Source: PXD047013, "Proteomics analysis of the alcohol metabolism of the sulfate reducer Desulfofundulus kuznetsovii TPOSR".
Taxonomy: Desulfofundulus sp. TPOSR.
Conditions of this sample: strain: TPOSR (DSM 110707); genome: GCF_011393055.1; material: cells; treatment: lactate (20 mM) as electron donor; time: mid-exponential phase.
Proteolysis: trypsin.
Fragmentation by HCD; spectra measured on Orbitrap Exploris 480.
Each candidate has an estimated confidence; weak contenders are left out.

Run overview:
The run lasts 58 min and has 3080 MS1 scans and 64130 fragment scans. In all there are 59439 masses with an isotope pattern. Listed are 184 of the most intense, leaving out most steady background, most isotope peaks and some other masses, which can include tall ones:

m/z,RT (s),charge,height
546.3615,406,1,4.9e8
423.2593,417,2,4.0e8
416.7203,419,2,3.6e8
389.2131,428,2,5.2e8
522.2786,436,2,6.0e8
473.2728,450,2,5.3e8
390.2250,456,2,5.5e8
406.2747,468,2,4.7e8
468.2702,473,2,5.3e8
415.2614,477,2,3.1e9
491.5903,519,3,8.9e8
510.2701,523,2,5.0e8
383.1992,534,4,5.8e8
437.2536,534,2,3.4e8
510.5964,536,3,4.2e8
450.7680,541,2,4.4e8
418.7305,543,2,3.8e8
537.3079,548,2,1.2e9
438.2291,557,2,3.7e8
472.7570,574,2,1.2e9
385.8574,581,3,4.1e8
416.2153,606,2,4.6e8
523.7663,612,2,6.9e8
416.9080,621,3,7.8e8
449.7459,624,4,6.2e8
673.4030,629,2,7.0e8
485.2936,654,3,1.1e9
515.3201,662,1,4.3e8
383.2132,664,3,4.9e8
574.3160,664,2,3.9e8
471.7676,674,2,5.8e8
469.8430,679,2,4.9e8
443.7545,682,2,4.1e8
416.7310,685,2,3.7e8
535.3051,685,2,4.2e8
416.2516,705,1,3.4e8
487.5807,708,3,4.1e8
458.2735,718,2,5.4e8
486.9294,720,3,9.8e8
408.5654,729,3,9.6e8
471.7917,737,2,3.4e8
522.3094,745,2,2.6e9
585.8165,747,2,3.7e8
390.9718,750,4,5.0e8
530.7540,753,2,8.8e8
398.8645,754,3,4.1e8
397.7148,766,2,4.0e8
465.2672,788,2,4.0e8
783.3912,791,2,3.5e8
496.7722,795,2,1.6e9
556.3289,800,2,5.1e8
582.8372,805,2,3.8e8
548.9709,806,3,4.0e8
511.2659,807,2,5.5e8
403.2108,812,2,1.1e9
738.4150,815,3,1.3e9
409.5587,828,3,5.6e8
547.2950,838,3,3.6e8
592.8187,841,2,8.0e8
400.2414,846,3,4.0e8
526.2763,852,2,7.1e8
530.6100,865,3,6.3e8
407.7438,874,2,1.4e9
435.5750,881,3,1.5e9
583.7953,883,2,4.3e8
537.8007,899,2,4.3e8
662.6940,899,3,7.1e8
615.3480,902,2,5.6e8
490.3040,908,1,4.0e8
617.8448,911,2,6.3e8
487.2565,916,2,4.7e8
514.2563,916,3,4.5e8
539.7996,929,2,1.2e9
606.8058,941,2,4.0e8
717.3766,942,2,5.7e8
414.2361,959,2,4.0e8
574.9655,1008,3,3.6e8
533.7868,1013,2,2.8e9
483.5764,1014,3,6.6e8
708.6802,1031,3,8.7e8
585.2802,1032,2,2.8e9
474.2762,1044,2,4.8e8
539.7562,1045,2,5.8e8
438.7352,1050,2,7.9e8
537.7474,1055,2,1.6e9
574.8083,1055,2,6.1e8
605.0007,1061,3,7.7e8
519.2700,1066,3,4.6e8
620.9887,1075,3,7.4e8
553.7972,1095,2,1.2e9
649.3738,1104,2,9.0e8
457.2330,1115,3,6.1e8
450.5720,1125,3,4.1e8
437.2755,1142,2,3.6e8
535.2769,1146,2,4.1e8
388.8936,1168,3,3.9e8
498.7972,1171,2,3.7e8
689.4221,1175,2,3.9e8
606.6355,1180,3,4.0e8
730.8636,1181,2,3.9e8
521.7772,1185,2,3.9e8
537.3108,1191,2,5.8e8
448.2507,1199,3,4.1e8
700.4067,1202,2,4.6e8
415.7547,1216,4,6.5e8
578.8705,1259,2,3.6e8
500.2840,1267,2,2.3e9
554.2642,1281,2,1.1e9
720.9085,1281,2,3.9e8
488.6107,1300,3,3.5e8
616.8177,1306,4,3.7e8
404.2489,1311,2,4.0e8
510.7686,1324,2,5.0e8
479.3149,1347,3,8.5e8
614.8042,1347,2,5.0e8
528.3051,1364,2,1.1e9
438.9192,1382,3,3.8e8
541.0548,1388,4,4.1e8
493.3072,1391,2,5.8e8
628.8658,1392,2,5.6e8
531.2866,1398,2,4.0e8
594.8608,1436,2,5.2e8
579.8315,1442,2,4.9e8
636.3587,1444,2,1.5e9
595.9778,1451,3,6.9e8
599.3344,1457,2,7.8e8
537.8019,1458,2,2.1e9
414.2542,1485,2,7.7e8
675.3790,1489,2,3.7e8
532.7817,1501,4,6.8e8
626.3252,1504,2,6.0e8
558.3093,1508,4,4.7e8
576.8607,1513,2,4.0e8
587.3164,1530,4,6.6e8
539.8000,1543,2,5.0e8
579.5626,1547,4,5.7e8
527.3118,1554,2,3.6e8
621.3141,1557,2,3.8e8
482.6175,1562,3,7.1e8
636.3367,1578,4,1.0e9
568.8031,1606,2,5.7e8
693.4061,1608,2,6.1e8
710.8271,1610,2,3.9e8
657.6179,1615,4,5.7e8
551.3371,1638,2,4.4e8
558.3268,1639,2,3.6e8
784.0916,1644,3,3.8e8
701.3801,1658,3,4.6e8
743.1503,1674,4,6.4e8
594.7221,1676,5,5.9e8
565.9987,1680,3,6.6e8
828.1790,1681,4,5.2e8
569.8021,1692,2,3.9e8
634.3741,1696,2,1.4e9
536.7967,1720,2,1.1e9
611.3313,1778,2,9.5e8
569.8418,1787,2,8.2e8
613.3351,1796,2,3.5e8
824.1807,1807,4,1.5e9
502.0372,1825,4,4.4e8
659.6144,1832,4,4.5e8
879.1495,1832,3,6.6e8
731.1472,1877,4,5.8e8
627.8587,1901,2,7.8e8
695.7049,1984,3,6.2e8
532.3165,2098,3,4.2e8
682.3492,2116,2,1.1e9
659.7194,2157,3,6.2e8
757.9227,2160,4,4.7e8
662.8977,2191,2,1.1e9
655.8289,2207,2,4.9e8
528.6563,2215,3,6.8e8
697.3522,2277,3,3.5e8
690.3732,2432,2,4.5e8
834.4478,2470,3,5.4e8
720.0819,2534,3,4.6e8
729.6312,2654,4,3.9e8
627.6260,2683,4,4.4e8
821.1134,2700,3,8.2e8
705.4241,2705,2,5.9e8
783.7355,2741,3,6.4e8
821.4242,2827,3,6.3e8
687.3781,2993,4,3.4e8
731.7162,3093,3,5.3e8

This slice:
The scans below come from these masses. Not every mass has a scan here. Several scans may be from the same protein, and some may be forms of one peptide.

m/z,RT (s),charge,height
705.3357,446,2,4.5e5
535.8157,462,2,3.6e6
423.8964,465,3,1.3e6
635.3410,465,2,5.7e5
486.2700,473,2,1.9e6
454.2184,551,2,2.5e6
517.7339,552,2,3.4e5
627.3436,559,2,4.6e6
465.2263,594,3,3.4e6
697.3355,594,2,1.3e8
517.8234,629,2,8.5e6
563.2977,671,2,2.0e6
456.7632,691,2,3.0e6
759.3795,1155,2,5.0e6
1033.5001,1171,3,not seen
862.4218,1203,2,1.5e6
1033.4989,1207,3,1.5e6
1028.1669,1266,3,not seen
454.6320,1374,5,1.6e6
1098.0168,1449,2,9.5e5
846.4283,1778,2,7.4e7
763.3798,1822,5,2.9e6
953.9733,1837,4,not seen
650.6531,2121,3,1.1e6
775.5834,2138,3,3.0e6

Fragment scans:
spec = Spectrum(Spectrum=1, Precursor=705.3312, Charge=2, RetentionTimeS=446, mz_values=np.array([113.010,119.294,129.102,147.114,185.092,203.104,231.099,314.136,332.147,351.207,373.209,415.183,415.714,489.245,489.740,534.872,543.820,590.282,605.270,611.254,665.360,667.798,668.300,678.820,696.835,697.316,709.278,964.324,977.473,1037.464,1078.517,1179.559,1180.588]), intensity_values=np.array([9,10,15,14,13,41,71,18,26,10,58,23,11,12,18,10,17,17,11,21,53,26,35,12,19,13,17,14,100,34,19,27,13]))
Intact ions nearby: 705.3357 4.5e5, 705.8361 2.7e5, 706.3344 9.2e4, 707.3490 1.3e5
Peak labels: y1 147.114, y3 373.209, y8 977.473, y8 2+ 489.245, y9 1078.517, y10 1179.559, y10 2+ 590.282, b2 231.099, b3 332.147, b9 1037.464, y1-H2O 129.102, b3-H2O 314.136, b4-H2O 415.183, a2 203.104, int. P[+15.9949]YGRD 605.270
Shortlist:
* TETTP[+15.9949]YGRDPEK	less likely, 35%

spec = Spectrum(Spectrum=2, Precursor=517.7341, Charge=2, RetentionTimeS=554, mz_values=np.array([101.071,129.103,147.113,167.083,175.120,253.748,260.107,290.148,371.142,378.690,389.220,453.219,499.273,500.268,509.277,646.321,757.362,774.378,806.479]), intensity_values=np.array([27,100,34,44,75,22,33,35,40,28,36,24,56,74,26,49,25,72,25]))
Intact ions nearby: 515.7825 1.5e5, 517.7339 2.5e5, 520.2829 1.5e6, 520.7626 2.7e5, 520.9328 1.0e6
Peak labels: y1 175.120, y2 290.148, y3 389.220, y5 646.321, y6 774.378, y7 2+ 453.219, y6-NH3 757.362, y6-H2O 2+ 378.690, b3-H2O 371.142, int. MQ 260.107, immonium Q 101.071
Shortlist:
* EMQQEVDR	almost certain, 98%

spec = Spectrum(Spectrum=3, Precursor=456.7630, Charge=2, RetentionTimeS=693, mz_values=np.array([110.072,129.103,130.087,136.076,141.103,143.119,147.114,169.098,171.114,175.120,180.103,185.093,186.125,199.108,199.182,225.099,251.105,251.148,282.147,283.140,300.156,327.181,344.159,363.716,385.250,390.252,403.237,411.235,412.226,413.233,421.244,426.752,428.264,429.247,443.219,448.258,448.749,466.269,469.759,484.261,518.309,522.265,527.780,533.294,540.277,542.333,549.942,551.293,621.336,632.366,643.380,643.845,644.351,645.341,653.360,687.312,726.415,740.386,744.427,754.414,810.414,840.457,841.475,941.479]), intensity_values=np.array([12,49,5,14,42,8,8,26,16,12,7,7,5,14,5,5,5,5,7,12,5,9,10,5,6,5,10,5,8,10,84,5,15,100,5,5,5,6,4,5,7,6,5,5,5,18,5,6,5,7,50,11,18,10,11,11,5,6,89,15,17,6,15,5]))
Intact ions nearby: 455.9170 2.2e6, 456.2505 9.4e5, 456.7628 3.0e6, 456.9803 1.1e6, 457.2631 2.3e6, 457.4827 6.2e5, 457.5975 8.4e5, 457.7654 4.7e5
Peak labels: y1 147.114, y4 429.247, y5 542.333, y6 643.380, y7 744.427, y8 841.475, y8 2+ 421.244, b2 169.098, y1-H2O 129.103, y1-NH3 130.087, y4-H2O 411.235, y7-H2O 726.415, y7-H2O 2+ 363.716, b5-H2O 466.269, a2 141.103, int. PT-CO 171.114, int. PT 199.108, int. PTT-H2O 282.147, int. PGQ 283.140, int. PTT 300.156
Shortlist:
* APTTLPGQK	almost certain, 99%

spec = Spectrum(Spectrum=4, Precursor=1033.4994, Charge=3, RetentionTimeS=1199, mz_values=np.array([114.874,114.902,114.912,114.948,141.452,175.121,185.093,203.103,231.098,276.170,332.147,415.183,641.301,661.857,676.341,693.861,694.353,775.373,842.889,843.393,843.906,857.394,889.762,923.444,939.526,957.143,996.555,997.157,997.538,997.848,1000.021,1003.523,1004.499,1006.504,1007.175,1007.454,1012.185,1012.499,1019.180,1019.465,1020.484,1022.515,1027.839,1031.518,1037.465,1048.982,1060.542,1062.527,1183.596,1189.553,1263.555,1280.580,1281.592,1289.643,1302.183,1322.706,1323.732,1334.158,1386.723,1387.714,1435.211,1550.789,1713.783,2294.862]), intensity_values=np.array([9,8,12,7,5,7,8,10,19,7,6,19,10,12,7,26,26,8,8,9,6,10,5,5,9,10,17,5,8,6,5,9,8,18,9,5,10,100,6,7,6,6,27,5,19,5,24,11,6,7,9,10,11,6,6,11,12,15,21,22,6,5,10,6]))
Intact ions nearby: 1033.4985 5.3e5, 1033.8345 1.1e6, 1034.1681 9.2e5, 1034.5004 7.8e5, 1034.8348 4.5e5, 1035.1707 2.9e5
Peak labels: y1 175.121, y2 276.170, y9 1003.523, y10 1060.542, y12 1289.643, y13 1386.723, y13 2+ 693.861, y19 2+ 1031.518, b2 231.098, b3 332.147, b9 1037.465, b11 1263.555, b14 2+ 775.373, y9-CH4SO 939.526, y10-CH4SO 996.555, y13-CH4SO 1322.706, y13-CH4SO 2+ 661.857, y19-H2O 2+ 1022.515, b4-H2O 415.183, a2 203.103, p-NH3 3+ 1027.839, y13 iso1 1387.714
Shortlist:
* TETTP[+15.9949]YGRDPEKTGYPTQGPEM[+15.9949]VAAITR	less likely, 35%

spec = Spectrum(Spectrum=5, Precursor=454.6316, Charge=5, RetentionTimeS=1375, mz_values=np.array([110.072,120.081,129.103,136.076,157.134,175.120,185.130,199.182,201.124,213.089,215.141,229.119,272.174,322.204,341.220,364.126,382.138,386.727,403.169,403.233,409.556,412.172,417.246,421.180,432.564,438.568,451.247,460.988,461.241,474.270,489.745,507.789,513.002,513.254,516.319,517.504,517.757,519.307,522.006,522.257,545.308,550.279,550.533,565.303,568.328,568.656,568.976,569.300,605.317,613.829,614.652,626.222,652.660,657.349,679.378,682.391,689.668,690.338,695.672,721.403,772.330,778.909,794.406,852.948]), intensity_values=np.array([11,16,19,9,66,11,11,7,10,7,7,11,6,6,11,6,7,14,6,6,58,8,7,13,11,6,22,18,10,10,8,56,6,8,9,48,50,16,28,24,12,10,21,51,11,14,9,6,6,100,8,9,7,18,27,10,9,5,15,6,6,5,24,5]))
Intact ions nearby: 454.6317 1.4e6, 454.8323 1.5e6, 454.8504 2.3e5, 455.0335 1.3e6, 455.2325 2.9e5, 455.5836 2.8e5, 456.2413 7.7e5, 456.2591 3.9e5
Peak labels: y1 175.120, y5 2+ 322.204, y5 3+ 215.141, y6 2+ 386.727, y7 2+ 451.247, y8 2+ 507.789, y9 2+ 565.303, y10 2+ 613.829, y10 3+ 409.556, y11 2+ 657.349, y11 3+ 438.568, y12 2+ 721.403, y13 2+ 778.909, y16 3+ 652.660, y17 3+ 695.672, b2 185.130, y10-NH3 2+ 605.317, a2 157.134, int. DL-CO 201.124, int. PD 213.089, int. DL 229.119, int. EDH-H2O 364.126, int. EDH 382.138, immonium H 110.072, immonium F 120.081
Shortlist:
* AIEDHFDKSPDLEEQLRAR	almost certain, 99%

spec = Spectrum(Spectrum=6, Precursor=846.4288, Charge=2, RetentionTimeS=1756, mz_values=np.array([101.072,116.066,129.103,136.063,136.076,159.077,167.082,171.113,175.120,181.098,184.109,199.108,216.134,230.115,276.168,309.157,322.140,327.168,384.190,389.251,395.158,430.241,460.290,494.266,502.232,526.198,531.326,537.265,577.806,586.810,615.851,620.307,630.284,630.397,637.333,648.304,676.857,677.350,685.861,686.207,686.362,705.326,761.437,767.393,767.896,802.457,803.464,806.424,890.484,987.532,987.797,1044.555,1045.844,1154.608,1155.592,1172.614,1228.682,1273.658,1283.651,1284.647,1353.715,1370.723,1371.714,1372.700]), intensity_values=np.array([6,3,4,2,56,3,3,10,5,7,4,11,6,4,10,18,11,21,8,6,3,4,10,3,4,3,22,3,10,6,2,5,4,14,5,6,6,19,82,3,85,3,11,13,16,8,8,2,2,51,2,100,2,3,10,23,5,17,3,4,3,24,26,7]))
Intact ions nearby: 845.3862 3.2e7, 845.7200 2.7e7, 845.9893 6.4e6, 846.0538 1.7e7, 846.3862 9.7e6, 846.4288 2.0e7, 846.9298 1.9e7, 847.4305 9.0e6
Peak labels: y1 175.120, y2 276.168, y3 389.251, y4 460.290, y5 531.326, y6 630.397, y7 761.437, y8 890.484, y9 987.532, y9 2+ 494.266, y10 1044.555, y11 1172.614, y11 2+ 586.810, y12 1273.658, y12 2+ 637.333, y13 1370.723, y13 2+ 685.861, y14 2+ 767.393, b2 159.077, b3 322.140, b6 648.304, b7 705.326, y11-H2O 1154.608, y11-NH3 1155.592, y11-H2O 2+ 577.806, y13-H2O 2+ 676.857, y13-NH3 2+ 677.350, b5-H2O 502.232, b6-H2O 630.284, a6 620.307, int. VA 171.113, int. PT-H2O 181.098, int. PT 199.108, int. TQ 230.115, int. PTQ-H2O 309.157, int. PTQ 327.168, int. PTQG 384.190, immonium Q 101.072, immonium Y 136.076, y13 2+ iso1 686.362, y14 2+ iso1 767.896
Shortlist:
* TGYPTQGPEMVAAITR	almost certain, 99%

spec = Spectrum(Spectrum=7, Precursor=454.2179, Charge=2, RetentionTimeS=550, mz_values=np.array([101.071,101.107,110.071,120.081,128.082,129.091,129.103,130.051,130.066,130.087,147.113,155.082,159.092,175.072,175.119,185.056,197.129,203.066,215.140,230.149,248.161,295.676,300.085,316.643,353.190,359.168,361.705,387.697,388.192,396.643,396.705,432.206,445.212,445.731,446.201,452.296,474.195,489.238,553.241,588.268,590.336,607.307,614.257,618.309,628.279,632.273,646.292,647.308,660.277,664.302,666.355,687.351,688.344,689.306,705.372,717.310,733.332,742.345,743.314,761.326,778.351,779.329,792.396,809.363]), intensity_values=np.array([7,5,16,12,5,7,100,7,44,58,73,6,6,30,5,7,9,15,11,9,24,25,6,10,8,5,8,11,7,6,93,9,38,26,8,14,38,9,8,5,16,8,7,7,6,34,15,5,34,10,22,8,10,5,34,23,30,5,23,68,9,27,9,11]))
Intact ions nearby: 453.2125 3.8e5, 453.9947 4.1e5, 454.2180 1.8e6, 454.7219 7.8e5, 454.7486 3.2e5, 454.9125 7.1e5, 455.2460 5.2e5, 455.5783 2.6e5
Peak labels: y1 147.113, y2 248.161, y4 590.336, y4 2+ 295.676, y5 705.372, y5 2+ 353.190, y6 792.396, y6 2+ 396.705, b2 203.066, b4 474.195, b5 660.277, b6 761.326, y1-H2O 129.103, y1-NH3 130.087, y2-H2O 230.149, y5-H2O 687.351, y5-NH3 688.344, y6-H2O 2+ 387.697, y6-NH3 2+ 388.192, b2-H2O 185.056, b3-H2O 300.085, b6-H2O 743.314, a2 175.072, a4 446.201, a6 733.332, p-H2O 2+ 445.212, int. SDR 359.168, immonium K 101.107, immonium W 159.092
Shortlist:
* DSDRWTK	almost certain, 98%

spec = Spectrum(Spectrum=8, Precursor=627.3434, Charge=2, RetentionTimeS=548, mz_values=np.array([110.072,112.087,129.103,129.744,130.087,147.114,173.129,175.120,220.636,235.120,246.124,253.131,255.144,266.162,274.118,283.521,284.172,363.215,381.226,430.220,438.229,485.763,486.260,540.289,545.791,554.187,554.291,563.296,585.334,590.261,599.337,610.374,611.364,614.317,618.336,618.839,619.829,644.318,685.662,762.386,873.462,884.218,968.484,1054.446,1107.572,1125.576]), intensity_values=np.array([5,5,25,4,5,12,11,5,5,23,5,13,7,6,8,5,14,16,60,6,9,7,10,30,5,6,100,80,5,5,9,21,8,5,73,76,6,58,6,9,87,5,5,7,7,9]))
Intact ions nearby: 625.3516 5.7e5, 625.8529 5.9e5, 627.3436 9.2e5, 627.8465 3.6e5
Peak labels: y1 147.114, y2 284.172, y3 381.226, y5 610.374, b2 274.118, b3 430.220, b5 644.318, b7 873.462, b8 2+ 485.763, b9 1107.572, b9 2+ 554.291, y1-H2O 129.103, y1-NH3 130.087, y2-H2O 266.162, y3-H2O 363.215, a2 246.124, p-H2O 2+ 618.336, p-NH3 2+ 618.839, int. PH 235.120, immonium H 110.072, immonium R-NH3 112.087
Shortlist:
* SWRVDTKPHK	almost certain, 99%

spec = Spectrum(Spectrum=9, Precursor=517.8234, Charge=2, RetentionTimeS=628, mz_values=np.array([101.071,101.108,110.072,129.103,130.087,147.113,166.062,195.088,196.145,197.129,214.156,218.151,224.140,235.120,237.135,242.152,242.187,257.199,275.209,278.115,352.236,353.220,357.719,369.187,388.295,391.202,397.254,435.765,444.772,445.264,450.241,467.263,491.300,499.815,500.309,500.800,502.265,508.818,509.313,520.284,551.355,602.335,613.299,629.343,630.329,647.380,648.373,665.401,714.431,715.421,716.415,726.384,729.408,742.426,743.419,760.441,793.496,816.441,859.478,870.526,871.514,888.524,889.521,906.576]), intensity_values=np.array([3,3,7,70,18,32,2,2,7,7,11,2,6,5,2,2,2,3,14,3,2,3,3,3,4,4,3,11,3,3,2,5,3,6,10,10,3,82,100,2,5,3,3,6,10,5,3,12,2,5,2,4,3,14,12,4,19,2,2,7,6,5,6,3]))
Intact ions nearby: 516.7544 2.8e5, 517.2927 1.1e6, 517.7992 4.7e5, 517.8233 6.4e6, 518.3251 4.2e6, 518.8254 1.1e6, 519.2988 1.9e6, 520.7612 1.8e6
Peak labels: y1 147.113, y2 275.209, y3 388.295, y4 551.355, y5 665.401, y6 793.496, y6 2+ 397.254, y7 906.576, b2 242.152, b6 760.441, b7 888.524, b7 2+ 444.772, y1-H2O 129.103, y1-NH3 130.087, y2-H2O 257.199, y5-NH3 648.373, b2-H2O 224.140, b3-H2O 352.236, b3-NH3 353.220, b4-NH3 467.263, b5-H2O 629.343, b5-NH3 630.329, b6-H2O 742.426, b6-NH3 743.419, b7-H2O 870.526, b7-NH3 871.514, b7-H2O 2+ 435.765, a1 101.071, a2 214.156, p-H2O 2+ 508.818, p-NH3 2+ 509.313, int. LK 242.187, int. NY 278.115, int. NYL 391.202, immonium K 101.108
Shortlist:
* QLKNYLKK	almost certain, 99%

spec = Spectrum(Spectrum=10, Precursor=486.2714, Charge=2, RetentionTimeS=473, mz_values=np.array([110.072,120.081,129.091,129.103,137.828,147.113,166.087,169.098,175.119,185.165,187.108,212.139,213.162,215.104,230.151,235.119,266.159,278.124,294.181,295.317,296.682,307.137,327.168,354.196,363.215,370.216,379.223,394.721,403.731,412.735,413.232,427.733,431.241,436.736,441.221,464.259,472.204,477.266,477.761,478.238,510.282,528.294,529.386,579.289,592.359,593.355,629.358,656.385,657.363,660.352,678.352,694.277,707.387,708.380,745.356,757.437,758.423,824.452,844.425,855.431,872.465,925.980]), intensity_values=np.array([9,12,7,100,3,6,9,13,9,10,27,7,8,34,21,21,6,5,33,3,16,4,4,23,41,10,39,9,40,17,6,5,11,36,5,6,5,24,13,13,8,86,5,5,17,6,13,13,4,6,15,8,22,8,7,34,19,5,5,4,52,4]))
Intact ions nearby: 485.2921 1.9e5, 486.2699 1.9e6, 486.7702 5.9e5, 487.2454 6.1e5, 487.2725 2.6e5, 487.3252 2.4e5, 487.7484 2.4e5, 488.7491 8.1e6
Peak labels: y1 166.087, y2 294.181, y3 431.241, y4 528.294, y5 656.385, y6 757.437, y6 2+ 379.223, y7 872.465, y7 2+ 436.736, b2 215.104, b6 678.352, b7 2+ 403.731, y3-H2O 413.232, y4-H2O 510.282, y6-H2O 2+ 370.216, y7-NH3 855.431, y7-H2O 2+ 427.733, b6-H2O 660.352, b7-H2O 2+ 394.721, a2 187.108, p-H2O 2+ 477.266, p-NH3 2+ 477.761, int. TK-H2O 212.139, int. TK 230.151, int. PH 235.119, int. HK 266.159, int. KPH 363.215, int. TKPH 464.259, immonium H 110.072, immonium F 120.081
Shortlist:
* VDTKPHKF	almost certain, 99%

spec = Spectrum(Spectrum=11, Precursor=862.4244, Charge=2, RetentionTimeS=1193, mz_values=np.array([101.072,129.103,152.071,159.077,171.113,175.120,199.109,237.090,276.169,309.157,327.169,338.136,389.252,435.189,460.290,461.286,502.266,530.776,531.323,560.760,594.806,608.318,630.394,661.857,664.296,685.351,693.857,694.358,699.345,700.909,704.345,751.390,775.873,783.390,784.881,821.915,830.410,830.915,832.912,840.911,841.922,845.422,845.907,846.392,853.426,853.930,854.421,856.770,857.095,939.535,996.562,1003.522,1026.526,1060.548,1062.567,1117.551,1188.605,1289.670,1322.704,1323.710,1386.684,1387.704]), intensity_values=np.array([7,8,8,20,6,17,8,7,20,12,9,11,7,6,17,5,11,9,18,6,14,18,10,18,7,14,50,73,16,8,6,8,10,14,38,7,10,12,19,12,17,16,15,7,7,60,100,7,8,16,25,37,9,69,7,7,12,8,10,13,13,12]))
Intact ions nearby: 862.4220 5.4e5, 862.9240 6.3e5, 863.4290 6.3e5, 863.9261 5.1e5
Peak labels: none made
Shortlist: none found

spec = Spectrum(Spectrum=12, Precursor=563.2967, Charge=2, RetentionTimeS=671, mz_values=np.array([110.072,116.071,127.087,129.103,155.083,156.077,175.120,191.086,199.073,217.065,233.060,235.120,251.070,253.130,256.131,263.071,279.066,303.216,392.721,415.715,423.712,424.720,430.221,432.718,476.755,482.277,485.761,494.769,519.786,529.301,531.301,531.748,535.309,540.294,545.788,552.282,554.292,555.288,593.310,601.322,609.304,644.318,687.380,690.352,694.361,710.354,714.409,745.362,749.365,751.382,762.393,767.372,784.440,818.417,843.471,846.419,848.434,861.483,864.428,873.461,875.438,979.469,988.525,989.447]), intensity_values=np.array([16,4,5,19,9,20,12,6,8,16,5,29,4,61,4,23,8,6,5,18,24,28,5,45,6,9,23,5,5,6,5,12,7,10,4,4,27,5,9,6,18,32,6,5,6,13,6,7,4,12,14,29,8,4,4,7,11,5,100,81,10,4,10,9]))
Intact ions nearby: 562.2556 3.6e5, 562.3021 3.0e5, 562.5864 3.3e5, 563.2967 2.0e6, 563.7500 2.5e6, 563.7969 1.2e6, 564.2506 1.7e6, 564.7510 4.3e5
Compared with scan 8, this peptide measures about 128.09 Da lighter. Recurring here: that scan's b3, b5, b7 and b8 2+. Moved by the same mass: that scan's y2 to 156.077 (y1 here), y3 to 253.130 (y2 here), y5 to 482.277 (y4 here).
Peak labels: y1 156.077, y2 253.130, y4 482.277, b3 430.221, b5 644.318, b6 745.362, b7 873.461, b8 2+ 485.761, y2-H2O 235.120, b8-H2O 2+ 476.755, p-H2O 2+ 554.292, immonium H 110.072
Shortlist:
* SWRVDTKPH	almost certain, 99%

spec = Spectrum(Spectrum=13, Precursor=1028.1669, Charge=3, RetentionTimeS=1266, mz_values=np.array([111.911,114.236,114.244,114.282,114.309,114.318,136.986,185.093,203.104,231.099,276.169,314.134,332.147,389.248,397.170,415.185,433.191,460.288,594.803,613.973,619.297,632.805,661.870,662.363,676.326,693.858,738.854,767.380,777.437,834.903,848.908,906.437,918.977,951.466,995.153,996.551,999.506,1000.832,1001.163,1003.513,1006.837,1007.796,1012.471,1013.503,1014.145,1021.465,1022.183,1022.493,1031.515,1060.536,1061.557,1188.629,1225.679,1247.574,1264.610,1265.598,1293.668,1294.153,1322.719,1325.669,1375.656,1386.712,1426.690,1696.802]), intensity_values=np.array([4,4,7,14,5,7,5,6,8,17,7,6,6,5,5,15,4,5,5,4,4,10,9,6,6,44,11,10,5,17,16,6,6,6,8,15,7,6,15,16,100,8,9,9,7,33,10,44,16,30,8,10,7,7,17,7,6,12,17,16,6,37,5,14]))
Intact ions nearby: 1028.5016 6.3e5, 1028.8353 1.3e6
Against scan 6, this peptide measures about 1390.64 Da heavier. Recurring here: that scan's y2, y3 and y4.
Peak labels: y2 276.169, y3 389.248, y4 460.288, y7 777.437, y9 1003.513, y10 1060.536, y11 1188.629, y11 2+ 594.803, y13 1386.712, y13 2+ 693.858, y19 2+ 1031.515, y24 2+ 1325.669, y26 2+ 1426.690, y26 3+ 951.466, b2 231.099, b3 332.147, b4 433.191, b8 906.437, b9 1021.465, b11 1247.574, b12 1375.656, b13 2+ 738.854, b14 2+ 767.380, b15 1696.802, b15 2+ 848.908, y10-CH4SO 996.551, y13-CH4SO 1322.719, b3-H2O 314.134, b4-H2O 415.185, a2 203.104, p-CH4SO 3+ 1006.837, p-H2O 3+ 1022.183, p-NH3 3+ 1022.493
Shortlist:
* TETTPYGRDPEKTGYPTQGPEM[+15.9949]VAAITR	almost certain, 99%

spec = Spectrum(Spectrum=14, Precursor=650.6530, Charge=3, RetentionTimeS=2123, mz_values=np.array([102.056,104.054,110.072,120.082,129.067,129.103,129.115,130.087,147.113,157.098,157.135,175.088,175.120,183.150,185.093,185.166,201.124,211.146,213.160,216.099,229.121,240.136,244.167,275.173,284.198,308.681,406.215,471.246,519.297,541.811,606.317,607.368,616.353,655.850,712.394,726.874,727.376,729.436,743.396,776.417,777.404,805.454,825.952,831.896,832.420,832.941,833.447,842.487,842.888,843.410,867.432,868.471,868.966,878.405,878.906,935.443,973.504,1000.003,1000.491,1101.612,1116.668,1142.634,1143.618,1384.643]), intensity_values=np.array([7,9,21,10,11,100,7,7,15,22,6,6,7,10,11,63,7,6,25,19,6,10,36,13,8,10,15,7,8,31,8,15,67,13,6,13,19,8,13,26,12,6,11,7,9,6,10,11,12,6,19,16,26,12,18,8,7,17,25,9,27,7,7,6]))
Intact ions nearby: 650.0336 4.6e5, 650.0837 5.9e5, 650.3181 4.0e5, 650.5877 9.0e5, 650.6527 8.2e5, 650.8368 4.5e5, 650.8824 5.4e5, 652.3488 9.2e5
Peak labels: y1 147.113, y2 244.167, y6 743.396, y8 973.504, y9 1101.612, y14 2+ 867.432, b2 216.099, y1-H2O 129.103, y1-NH3 130.087, immonium E 102.056, immonium M 104.054
Shortlist:
* TNAEETW[+15.9949]KMVEQELPK isolated at M+1	highly likely, 90%

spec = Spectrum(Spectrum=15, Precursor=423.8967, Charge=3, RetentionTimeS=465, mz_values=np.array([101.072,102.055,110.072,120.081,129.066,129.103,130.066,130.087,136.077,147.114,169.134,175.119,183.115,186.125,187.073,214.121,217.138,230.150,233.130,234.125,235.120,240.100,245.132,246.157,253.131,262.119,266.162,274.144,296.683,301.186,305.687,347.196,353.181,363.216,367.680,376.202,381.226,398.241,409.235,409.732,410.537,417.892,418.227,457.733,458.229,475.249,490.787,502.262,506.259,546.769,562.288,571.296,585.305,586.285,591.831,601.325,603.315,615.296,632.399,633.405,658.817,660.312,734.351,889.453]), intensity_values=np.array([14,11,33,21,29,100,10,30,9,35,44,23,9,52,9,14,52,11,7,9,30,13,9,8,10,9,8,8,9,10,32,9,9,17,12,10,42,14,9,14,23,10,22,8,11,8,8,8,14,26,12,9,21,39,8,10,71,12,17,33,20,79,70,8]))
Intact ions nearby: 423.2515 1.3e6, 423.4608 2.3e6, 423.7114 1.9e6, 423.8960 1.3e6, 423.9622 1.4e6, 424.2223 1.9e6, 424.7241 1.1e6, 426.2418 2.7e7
Relative to scan 8, the neutral mass is about 16.00 Da heavier. Shared peaks include that scan's y1 and y3. Shifted by that mass, divided by the ion's charge: that scan's b5 to 660.312, b7 to 889.453, b9 2+ to 562.288.
Peak labels: y1 147.114, y3 381.226, y5 2+ 305.687, y8 2+ 490.787, y9 2+ 591.831, b5 660.312, b7 889.453, b9 2+ 562.288, y1-H2O 129.103, y1-NH3 130.087, y2-H2O 266.162, y3-H2O 363.216, y5-H2O 2+ 296.683, a2 262.119, p-H2O 3+ 417.892, immonium H 110.072
Shortlist:
* SW[+15.9949]RVDTKPHK	highly likely, 90%

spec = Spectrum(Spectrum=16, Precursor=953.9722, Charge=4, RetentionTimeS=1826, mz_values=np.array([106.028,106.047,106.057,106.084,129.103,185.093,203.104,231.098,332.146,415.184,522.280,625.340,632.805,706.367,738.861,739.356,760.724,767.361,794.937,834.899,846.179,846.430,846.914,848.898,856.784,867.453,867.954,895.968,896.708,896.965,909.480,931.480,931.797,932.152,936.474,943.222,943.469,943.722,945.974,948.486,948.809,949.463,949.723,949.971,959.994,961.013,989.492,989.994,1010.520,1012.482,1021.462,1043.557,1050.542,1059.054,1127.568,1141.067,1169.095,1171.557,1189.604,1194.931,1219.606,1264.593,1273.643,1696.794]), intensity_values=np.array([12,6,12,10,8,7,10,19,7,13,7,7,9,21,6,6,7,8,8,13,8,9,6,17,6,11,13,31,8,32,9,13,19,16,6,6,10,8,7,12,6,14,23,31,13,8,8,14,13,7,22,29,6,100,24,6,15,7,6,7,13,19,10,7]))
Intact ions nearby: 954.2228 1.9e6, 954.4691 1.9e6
Compared with scan 13, the neutral mass is about 730.38 Da heavier. The peaks in common include scan 13's b2, b3, b9, b13 2+, b15 and b15 2+. Shifted by that mass, divided by the ion's charge: scan 13's y11 2+ to 959.994 (y18 2+ here), y13 2+ to 1059.054 (y20 2+ here), y26 3+ to 1194.931 (y33 3+ here).
Peak labels: y16 2+ 867.453, y17 2+ 895.968, y18 2+ 959.994, y19 2+ 1010.520, y20 2+ 1059.054, y20 3+ 706.367, y21 3+ 760.724, y22 2+ 1169.095, y23 2+ 1219.606, y26 3+ 931.480, y31 3+ 1127.568, y33 3+ 1194.931, b2 231.098, b3 332.146, b9 1021.462, b13 2+ 738.861, b14 2+ 767.361, b15 1696.794, b15 2+ 848.898, y20-NH3 2+ 1050.542, b4-H2O 415.184, a2 203.104, p-H2O 4+ 949.463, p-NH3 4+ 949.723, b13 2+ iso1 739.356, y16 2+ iso1 867.954, p-NH3 4+ iso1 949.971
Shortlist:
* TETTPYGRDPEKTGYPTQGPEMVAAITREGAYVAR	highly likely, 90%

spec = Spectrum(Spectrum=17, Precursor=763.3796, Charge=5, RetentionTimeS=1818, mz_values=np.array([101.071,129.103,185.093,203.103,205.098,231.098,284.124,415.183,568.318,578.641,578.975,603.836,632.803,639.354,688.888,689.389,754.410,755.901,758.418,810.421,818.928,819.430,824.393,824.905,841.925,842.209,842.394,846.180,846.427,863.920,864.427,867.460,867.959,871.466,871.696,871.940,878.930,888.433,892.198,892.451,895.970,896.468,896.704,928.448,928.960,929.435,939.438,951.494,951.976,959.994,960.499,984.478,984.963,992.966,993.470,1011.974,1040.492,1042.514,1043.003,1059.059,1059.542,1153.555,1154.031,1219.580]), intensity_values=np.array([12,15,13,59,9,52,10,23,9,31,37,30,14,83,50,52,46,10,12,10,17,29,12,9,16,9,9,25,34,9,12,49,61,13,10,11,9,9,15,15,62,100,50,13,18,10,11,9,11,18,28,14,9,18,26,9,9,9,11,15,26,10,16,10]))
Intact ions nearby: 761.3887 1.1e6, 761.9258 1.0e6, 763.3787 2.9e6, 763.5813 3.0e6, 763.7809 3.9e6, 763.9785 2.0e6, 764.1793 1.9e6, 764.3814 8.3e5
Same neutral mass as scan 16, in a different charge state and at about the same time. Shared peaks include that scan's b2, y16 2+, y17 2+, y18 2+ and y20 2+.
Peak labels: y10 2+ 568.318, y11 2+ 603.836, y12 2+ 639.354, y13 2+ 688.888, y14 2+ 754.410, y15 2+ 818.928, y16 2+ 867.460, y16 3+ 578.641, y17 2+ 895.970, y18 2+ 959.994, y20 2+ 1059.059, b2 231.098, b18 2+ 1011.974, b19 2+ 1040.492, y15-NH3 2+ 810.421, y18-NH3 2+ 951.494, b4-H2O 415.183, b8-H2O 888.433, b17-NH3 2+ 939.438, a2 203.103, int. GPE 284.124, immonium Q 101.071, y16 3+ iso1 578.975, y13 2+ iso1 689.389, y15 2+ iso1 819.430, y16 2+ iso1 867.959, y17 2+ iso1 896.468, y18 2+ iso1 960.499
Shortlist:
* TETTPYGRDPEKTGYPTQGPEMVAAITREGAYVAR	highly likely, 90%

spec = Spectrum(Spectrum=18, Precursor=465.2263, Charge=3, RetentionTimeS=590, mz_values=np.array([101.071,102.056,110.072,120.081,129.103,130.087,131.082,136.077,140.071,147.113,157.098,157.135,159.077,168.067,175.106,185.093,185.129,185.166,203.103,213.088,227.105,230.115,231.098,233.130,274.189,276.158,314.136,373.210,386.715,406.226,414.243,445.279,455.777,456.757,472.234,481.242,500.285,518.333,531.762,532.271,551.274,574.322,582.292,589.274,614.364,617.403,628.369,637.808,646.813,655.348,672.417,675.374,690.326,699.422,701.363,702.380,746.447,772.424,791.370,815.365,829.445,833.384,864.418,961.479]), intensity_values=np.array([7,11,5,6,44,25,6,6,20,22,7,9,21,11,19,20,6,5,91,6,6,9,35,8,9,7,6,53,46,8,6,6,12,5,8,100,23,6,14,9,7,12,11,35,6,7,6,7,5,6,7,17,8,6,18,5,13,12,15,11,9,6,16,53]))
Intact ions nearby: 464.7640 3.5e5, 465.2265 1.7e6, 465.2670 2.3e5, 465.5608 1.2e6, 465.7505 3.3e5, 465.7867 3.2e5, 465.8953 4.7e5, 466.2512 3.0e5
Peak labels: y1 147.113, y2 276.158, y3 373.210, y6 701.363, y7 864.418, y8 961.479, y8 2+ 481.242, y9 2+ 531.762, y10 2+ 582.292, y11 2+ 646.813, b2 231.098, y1-H2O 129.103, y1-NH3 130.087, y8-H2O 2+ 472.234, y11-H2O 2+ 637.808, b2-H2O 213.088, b3-H2O 314.136, a2 203.103, int. PE 227.105, int. PYGRD 589.274, immonium E 102.056, immonium Y 136.077
Shortlist:
* TETTPYGRDPEK	almost certain, 99%

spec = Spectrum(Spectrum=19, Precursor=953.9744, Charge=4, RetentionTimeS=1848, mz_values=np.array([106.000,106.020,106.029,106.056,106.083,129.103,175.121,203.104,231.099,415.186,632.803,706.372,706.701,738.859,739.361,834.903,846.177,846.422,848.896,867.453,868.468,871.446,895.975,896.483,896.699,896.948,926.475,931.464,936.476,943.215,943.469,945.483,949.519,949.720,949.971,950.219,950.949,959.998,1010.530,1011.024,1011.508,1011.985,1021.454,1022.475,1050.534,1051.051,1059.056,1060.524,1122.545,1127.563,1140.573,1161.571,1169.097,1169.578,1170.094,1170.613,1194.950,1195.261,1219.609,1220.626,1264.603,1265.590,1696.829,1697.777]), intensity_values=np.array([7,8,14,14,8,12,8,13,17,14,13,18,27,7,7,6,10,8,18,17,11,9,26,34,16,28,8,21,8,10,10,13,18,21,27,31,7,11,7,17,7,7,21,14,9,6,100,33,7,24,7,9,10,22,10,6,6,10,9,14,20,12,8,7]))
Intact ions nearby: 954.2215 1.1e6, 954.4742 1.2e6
Same neutral mass as scan 17, in a different charge state and at about the same time. Shared peaks include that scan's b2, b18 2+, y16 2+, y17 2+, y18 2+ and y20 2+.
Peak labels: y1 175.121, y16 2+ 867.453, y17 2+ 895.975, y18 2+ 959.998, y19 2+ 1010.530, y20 2+ 1059.056, y20 3+ 706.372, y21 2+ 1140.573, y22 2+ 1169.097, y23 2+ 1219.609, y26 3+ 931.464, y31 3+ 1127.563, y33 3+ 1194.950, b2 231.099, b9 1021.454, b13 2+ 738.859, b15 2+ 848.896, b18 2+ 1011.985, y20-NH3 2+ 1050.534, b4-H2O 415.186, a2 203.104, p-NH3 4+ 949.720, y20 3+ iso1 706.701, b13 2+ iso1 739.361, y17 2+ iso1 896.483, p-NH3 4+ iso1 949.971, p-NH3 4+ iso2 950.219
Shortlist:
* TETTPYGRDPEKTGYPTQGPEMVAAITREGAYVAR	highly likely, 90%

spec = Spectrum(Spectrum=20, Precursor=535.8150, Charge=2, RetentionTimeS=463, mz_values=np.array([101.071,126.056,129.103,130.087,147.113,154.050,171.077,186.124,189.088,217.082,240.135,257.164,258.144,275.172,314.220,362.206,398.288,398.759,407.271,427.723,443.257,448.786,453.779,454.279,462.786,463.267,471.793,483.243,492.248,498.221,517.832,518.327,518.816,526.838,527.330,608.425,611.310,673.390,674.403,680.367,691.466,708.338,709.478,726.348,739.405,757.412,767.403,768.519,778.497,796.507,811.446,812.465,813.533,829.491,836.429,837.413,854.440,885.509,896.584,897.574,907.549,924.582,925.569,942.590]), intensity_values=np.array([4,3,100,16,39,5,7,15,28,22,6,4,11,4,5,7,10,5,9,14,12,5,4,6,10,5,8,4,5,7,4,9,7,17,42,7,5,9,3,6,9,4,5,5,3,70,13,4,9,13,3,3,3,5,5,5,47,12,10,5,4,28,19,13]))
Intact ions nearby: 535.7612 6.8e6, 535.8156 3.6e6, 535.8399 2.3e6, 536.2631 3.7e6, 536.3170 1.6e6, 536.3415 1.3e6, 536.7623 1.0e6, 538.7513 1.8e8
Peak labels: y1 147.113, y7 757.412, y8 885.509, y8 2+ 443.257, b2 186.124, b3 314.220, y1-H2O 129.103, y1-NH3 130.087, y7-H2O 739.405, int. PGEDV 498.221, int. PGEDVI 611.310
Shortlist:
* GKKPGEDVIK	highly likely, 90%
Further peaks fit a co-eluting peptide: KLRPLTSQK, 2+, precursor 535.84. Ions: y2 275.172, y3 362.206, b3 398.288, b5 608.425, y6 673.390, b6 709.478, b7 796.507, y7 829.491

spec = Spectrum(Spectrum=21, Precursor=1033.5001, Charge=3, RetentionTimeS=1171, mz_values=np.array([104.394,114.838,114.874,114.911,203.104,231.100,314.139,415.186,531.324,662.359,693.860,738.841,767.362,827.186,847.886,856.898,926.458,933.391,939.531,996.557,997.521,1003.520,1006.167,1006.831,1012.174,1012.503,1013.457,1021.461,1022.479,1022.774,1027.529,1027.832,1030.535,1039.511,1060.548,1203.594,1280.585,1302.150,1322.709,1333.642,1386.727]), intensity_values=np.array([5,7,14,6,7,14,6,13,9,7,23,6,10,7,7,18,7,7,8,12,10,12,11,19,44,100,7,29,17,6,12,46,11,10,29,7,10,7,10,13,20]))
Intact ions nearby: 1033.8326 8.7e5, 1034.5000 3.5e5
Peak labels: none made
Shortlist: unidentified

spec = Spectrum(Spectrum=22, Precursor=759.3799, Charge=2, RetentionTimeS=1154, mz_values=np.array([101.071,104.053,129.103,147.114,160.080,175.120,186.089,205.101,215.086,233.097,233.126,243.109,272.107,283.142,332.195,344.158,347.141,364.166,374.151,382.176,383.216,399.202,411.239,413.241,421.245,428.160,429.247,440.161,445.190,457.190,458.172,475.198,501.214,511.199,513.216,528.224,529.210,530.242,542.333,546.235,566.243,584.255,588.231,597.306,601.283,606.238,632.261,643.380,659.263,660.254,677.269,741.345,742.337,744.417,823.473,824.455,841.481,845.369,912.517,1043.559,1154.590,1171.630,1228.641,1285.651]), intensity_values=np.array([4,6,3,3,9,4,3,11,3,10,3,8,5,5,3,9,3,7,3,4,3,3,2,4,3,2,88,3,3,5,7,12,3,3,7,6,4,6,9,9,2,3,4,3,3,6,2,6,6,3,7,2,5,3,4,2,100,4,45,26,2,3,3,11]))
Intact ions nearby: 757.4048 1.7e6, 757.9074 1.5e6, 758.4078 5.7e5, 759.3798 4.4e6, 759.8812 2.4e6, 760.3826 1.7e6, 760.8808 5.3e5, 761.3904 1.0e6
Against scan 3, this peptide measures about 605.23 Da heavier. The peaks in common include scan 3's y1, y4, y5, y6, y7, y8 and y8 2+.
Peak labels: y1 147.114, y3 332.195, y4 429.247, y5 542.333, y6 643.380, y7 744.417, y8 841.481, y8 2+ 421.245, y9 912.517, y10 1043.559, y11 1171.630, y12 1228.641, y13 1285.651, b2 233.097, b4 347.141, b5 475.198, b6 606.238, b7 677.269, y1-H2O 129.103, y4-H2O 411.239, y8-H2O 823.473, y8-NH3 824.455, y11-NH3 1154.590, b2-H2O 215.086, b3-H2O 272.107, b5-H2O 457.190, b5-NH3 458.172, b6-H2O 588.231, b7-H2O 659.263, b7-NH3 660.254, a2 205.101, int. GQ 186.089, int. GGQ 243.109, int. PGQ 283.142, int. TGGQ 344.158, int. GGQM 374.151, int. PTTL 413.241, immonium Q 101.071, immonium M 104.053
Shortlist:
* MTGGQMAPTTLPGQK	almost certain, 99%

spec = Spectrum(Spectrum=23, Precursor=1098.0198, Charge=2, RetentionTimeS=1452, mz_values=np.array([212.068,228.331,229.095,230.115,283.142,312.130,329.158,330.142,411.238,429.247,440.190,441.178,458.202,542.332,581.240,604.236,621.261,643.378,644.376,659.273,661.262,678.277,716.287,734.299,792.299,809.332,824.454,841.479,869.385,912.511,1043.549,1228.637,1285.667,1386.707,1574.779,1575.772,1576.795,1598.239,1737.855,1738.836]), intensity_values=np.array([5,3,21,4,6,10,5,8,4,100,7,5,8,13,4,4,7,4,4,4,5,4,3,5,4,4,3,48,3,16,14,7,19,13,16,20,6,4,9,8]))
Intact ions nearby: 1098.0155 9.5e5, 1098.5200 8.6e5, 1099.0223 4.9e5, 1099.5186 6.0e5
Compared with scan 22, this peptide measures about 677.28 Da heavier. Recurring here: scan 22's y4, y5, y6, y8, y9, y10, y12 and y13.
Peak labels: y4 429.247, y5 542.332, y6 643.378, y8 841.479, y9 912.511, y10 1043.549, y12 1228.637, y13 1285.667, y14 1386.707, y16 1574.779, y17 1737.855, b2 229.095, b3 330.142, b4 458.202, b5 621.261, b6 678.277, b7 809.332, y4-H2O 411.238, y8-NH3 824.454, b2-NH3 212.068, b3-H2O 312.130, b4-H2O 440.190, b4-NH3 441.178, b5-NH3 604.236, b6-NH3 661.262, b7-NH3 792.299, int. TQ 230.115, int. PGQ 283.142, y16 iso1 1575.772
Shortlist:
* NNTQYGMTGGQMAPTTLPGQK	almost certain, 99%

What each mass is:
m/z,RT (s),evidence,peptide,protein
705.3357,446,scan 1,TETTP[+15.9949]YGRDPEK (only a guess),"2-oxoglutarate ferredoxin oxidoreductase subunit beta (A0A1M6HU90), if the peptide is right"
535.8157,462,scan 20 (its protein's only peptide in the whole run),GKKPGEDVIK,DRTGG domain-containing protein (A0A1M6EN85) (rests on one peptide)
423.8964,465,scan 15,SW[+15.9949]RVDTKPHK,2-oxoglutarate ferredoxin oxidoreductase subunit beta (A0A1M6HU90)
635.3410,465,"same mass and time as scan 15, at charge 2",SW[+15.9949]RVDTKPHK,2-oxoglutarate ferredoxin oxidoreductase subunit beta (A0A1M6HU90)
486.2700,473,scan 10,VDTKPHKF,2-oxoglutarate ferredoxin oxidoreductase subunit beta (A0A1M6HU90)
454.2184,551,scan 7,DSDRWTK,"NTP pyrophosphatase, house-cleaning of non-canonical NTPs (A0A1M6IWJ7)"
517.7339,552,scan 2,EMQQEVDR,"NTP pyrophosphatase, house-cleaning of non-canonical NTPs (A0A1M6IWJ7)"
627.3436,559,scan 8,SWRVDTKPHK,2-oxoglutarate ferredoxin oxidoreductase subunit beta (A0A1M6HU90)
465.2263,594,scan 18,TETTPYGRDPEK,2-oxoglutarate ferredoxin oxidoreductase subunit beta (A0A1M6HU90)
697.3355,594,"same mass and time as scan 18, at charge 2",TETTPYGRDPEK,2-oxoglutarate ferredoxin oxidoreductase subunit beta (A0A1M6HU90)
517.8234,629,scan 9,QLKNYLKK,2-oxoglutarate ferredoxin oxidoreductase subunit beta (A0A1M6HU90)
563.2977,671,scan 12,SWRVDTKPH,2-oxoglutarate ferredoxin oxidoreductase subunit beta (A0A1M6HU90)
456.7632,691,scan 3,APTTLPGQK,2-oxoglutarate ferredoxin oxidoreductase subunit beta (A0A1M6HU90)
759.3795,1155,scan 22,MTGGQMAPTTLPGQK,2-oxoglutarate ferredoxin oxidoreductase subunit beta (A0A1M6HU90)
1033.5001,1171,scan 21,unlabelled,-
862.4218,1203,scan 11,unlabelled,-
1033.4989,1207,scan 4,TETTP[+15.9949]YGRDPEKTGYPTQGPEM[+15.9949]VAAITR (only a guess),"2-oxoglutarate ferredoxin oxidoreductase subunit beta (A0A1M6HU90), if the peptide is right"
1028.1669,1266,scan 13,TETTPYGRDPEKTGYPTQGPEM[+15.9949]VAAITR,2-oxoglutarate ferredoxin oxidoreductase subunit beta (A0A1M6HU90)
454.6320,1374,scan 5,AIEDHFDKSPDLEEQLRAR,UTP--glucose-1-phosphate uridylyltransferase (A0A1M6I1H1)
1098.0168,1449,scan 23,NNTQYGMTGGQMAPTTLPGQK,2-oxoglutarate ferredoxin oxidoreductase subunit beta (A0A1M6HU90)
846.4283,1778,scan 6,TGYPTQGPEMVAAITR,2-oxoglutarate ferredoxin oxidoreductase subunit beta (A0A1M6HU90)
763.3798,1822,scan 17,TETTPYGRDPEKTGYPTQGPEMVAAITREGAYVAR,2-oxoglutarate ferredoxin oxidoreductase subunit beta (A0A1M6HU90)
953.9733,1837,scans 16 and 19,TETTPYGRDPEKTGYPTQGPEMVAAITREGAYVAR,2-oxoglutarate ferredoxin oxidoreductase subunit beta (A0A1M6HU90)
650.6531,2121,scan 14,TNAEETW[+15.9949]KMVEQELPK isolated at M+1,2-oxoglutarate ferredoxin oxidoreductase subunit beta (A0A1M6HU90)
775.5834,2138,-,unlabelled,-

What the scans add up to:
- Scans 2 and 7: 2 peptides of NTP pyrophosphatase, house-cleaning of non-canonical NTPs (SAMN02745219_02444, A0A1M6IWJ7, Desulfofundulus thermosubterraneus). These scans cover residues 5-12 and 97-103 of its 115 residues.
- Scans 3, 6, 8, 9, 10, 12, 13, 14, 15, 16, 17, 18, 19, 22 and 23: 12 peptides of 2-oxoglutarate ferredoxin oxidoreductase subunit beta (SAMN02745219_02101, A0A1M6HU90, Desulfofundulus thermosubterraneus). These scans cover residues 10-20, 123-178, 186-193 and 219-234 of its 254 residues. Scans 1 and 4 may belong here too.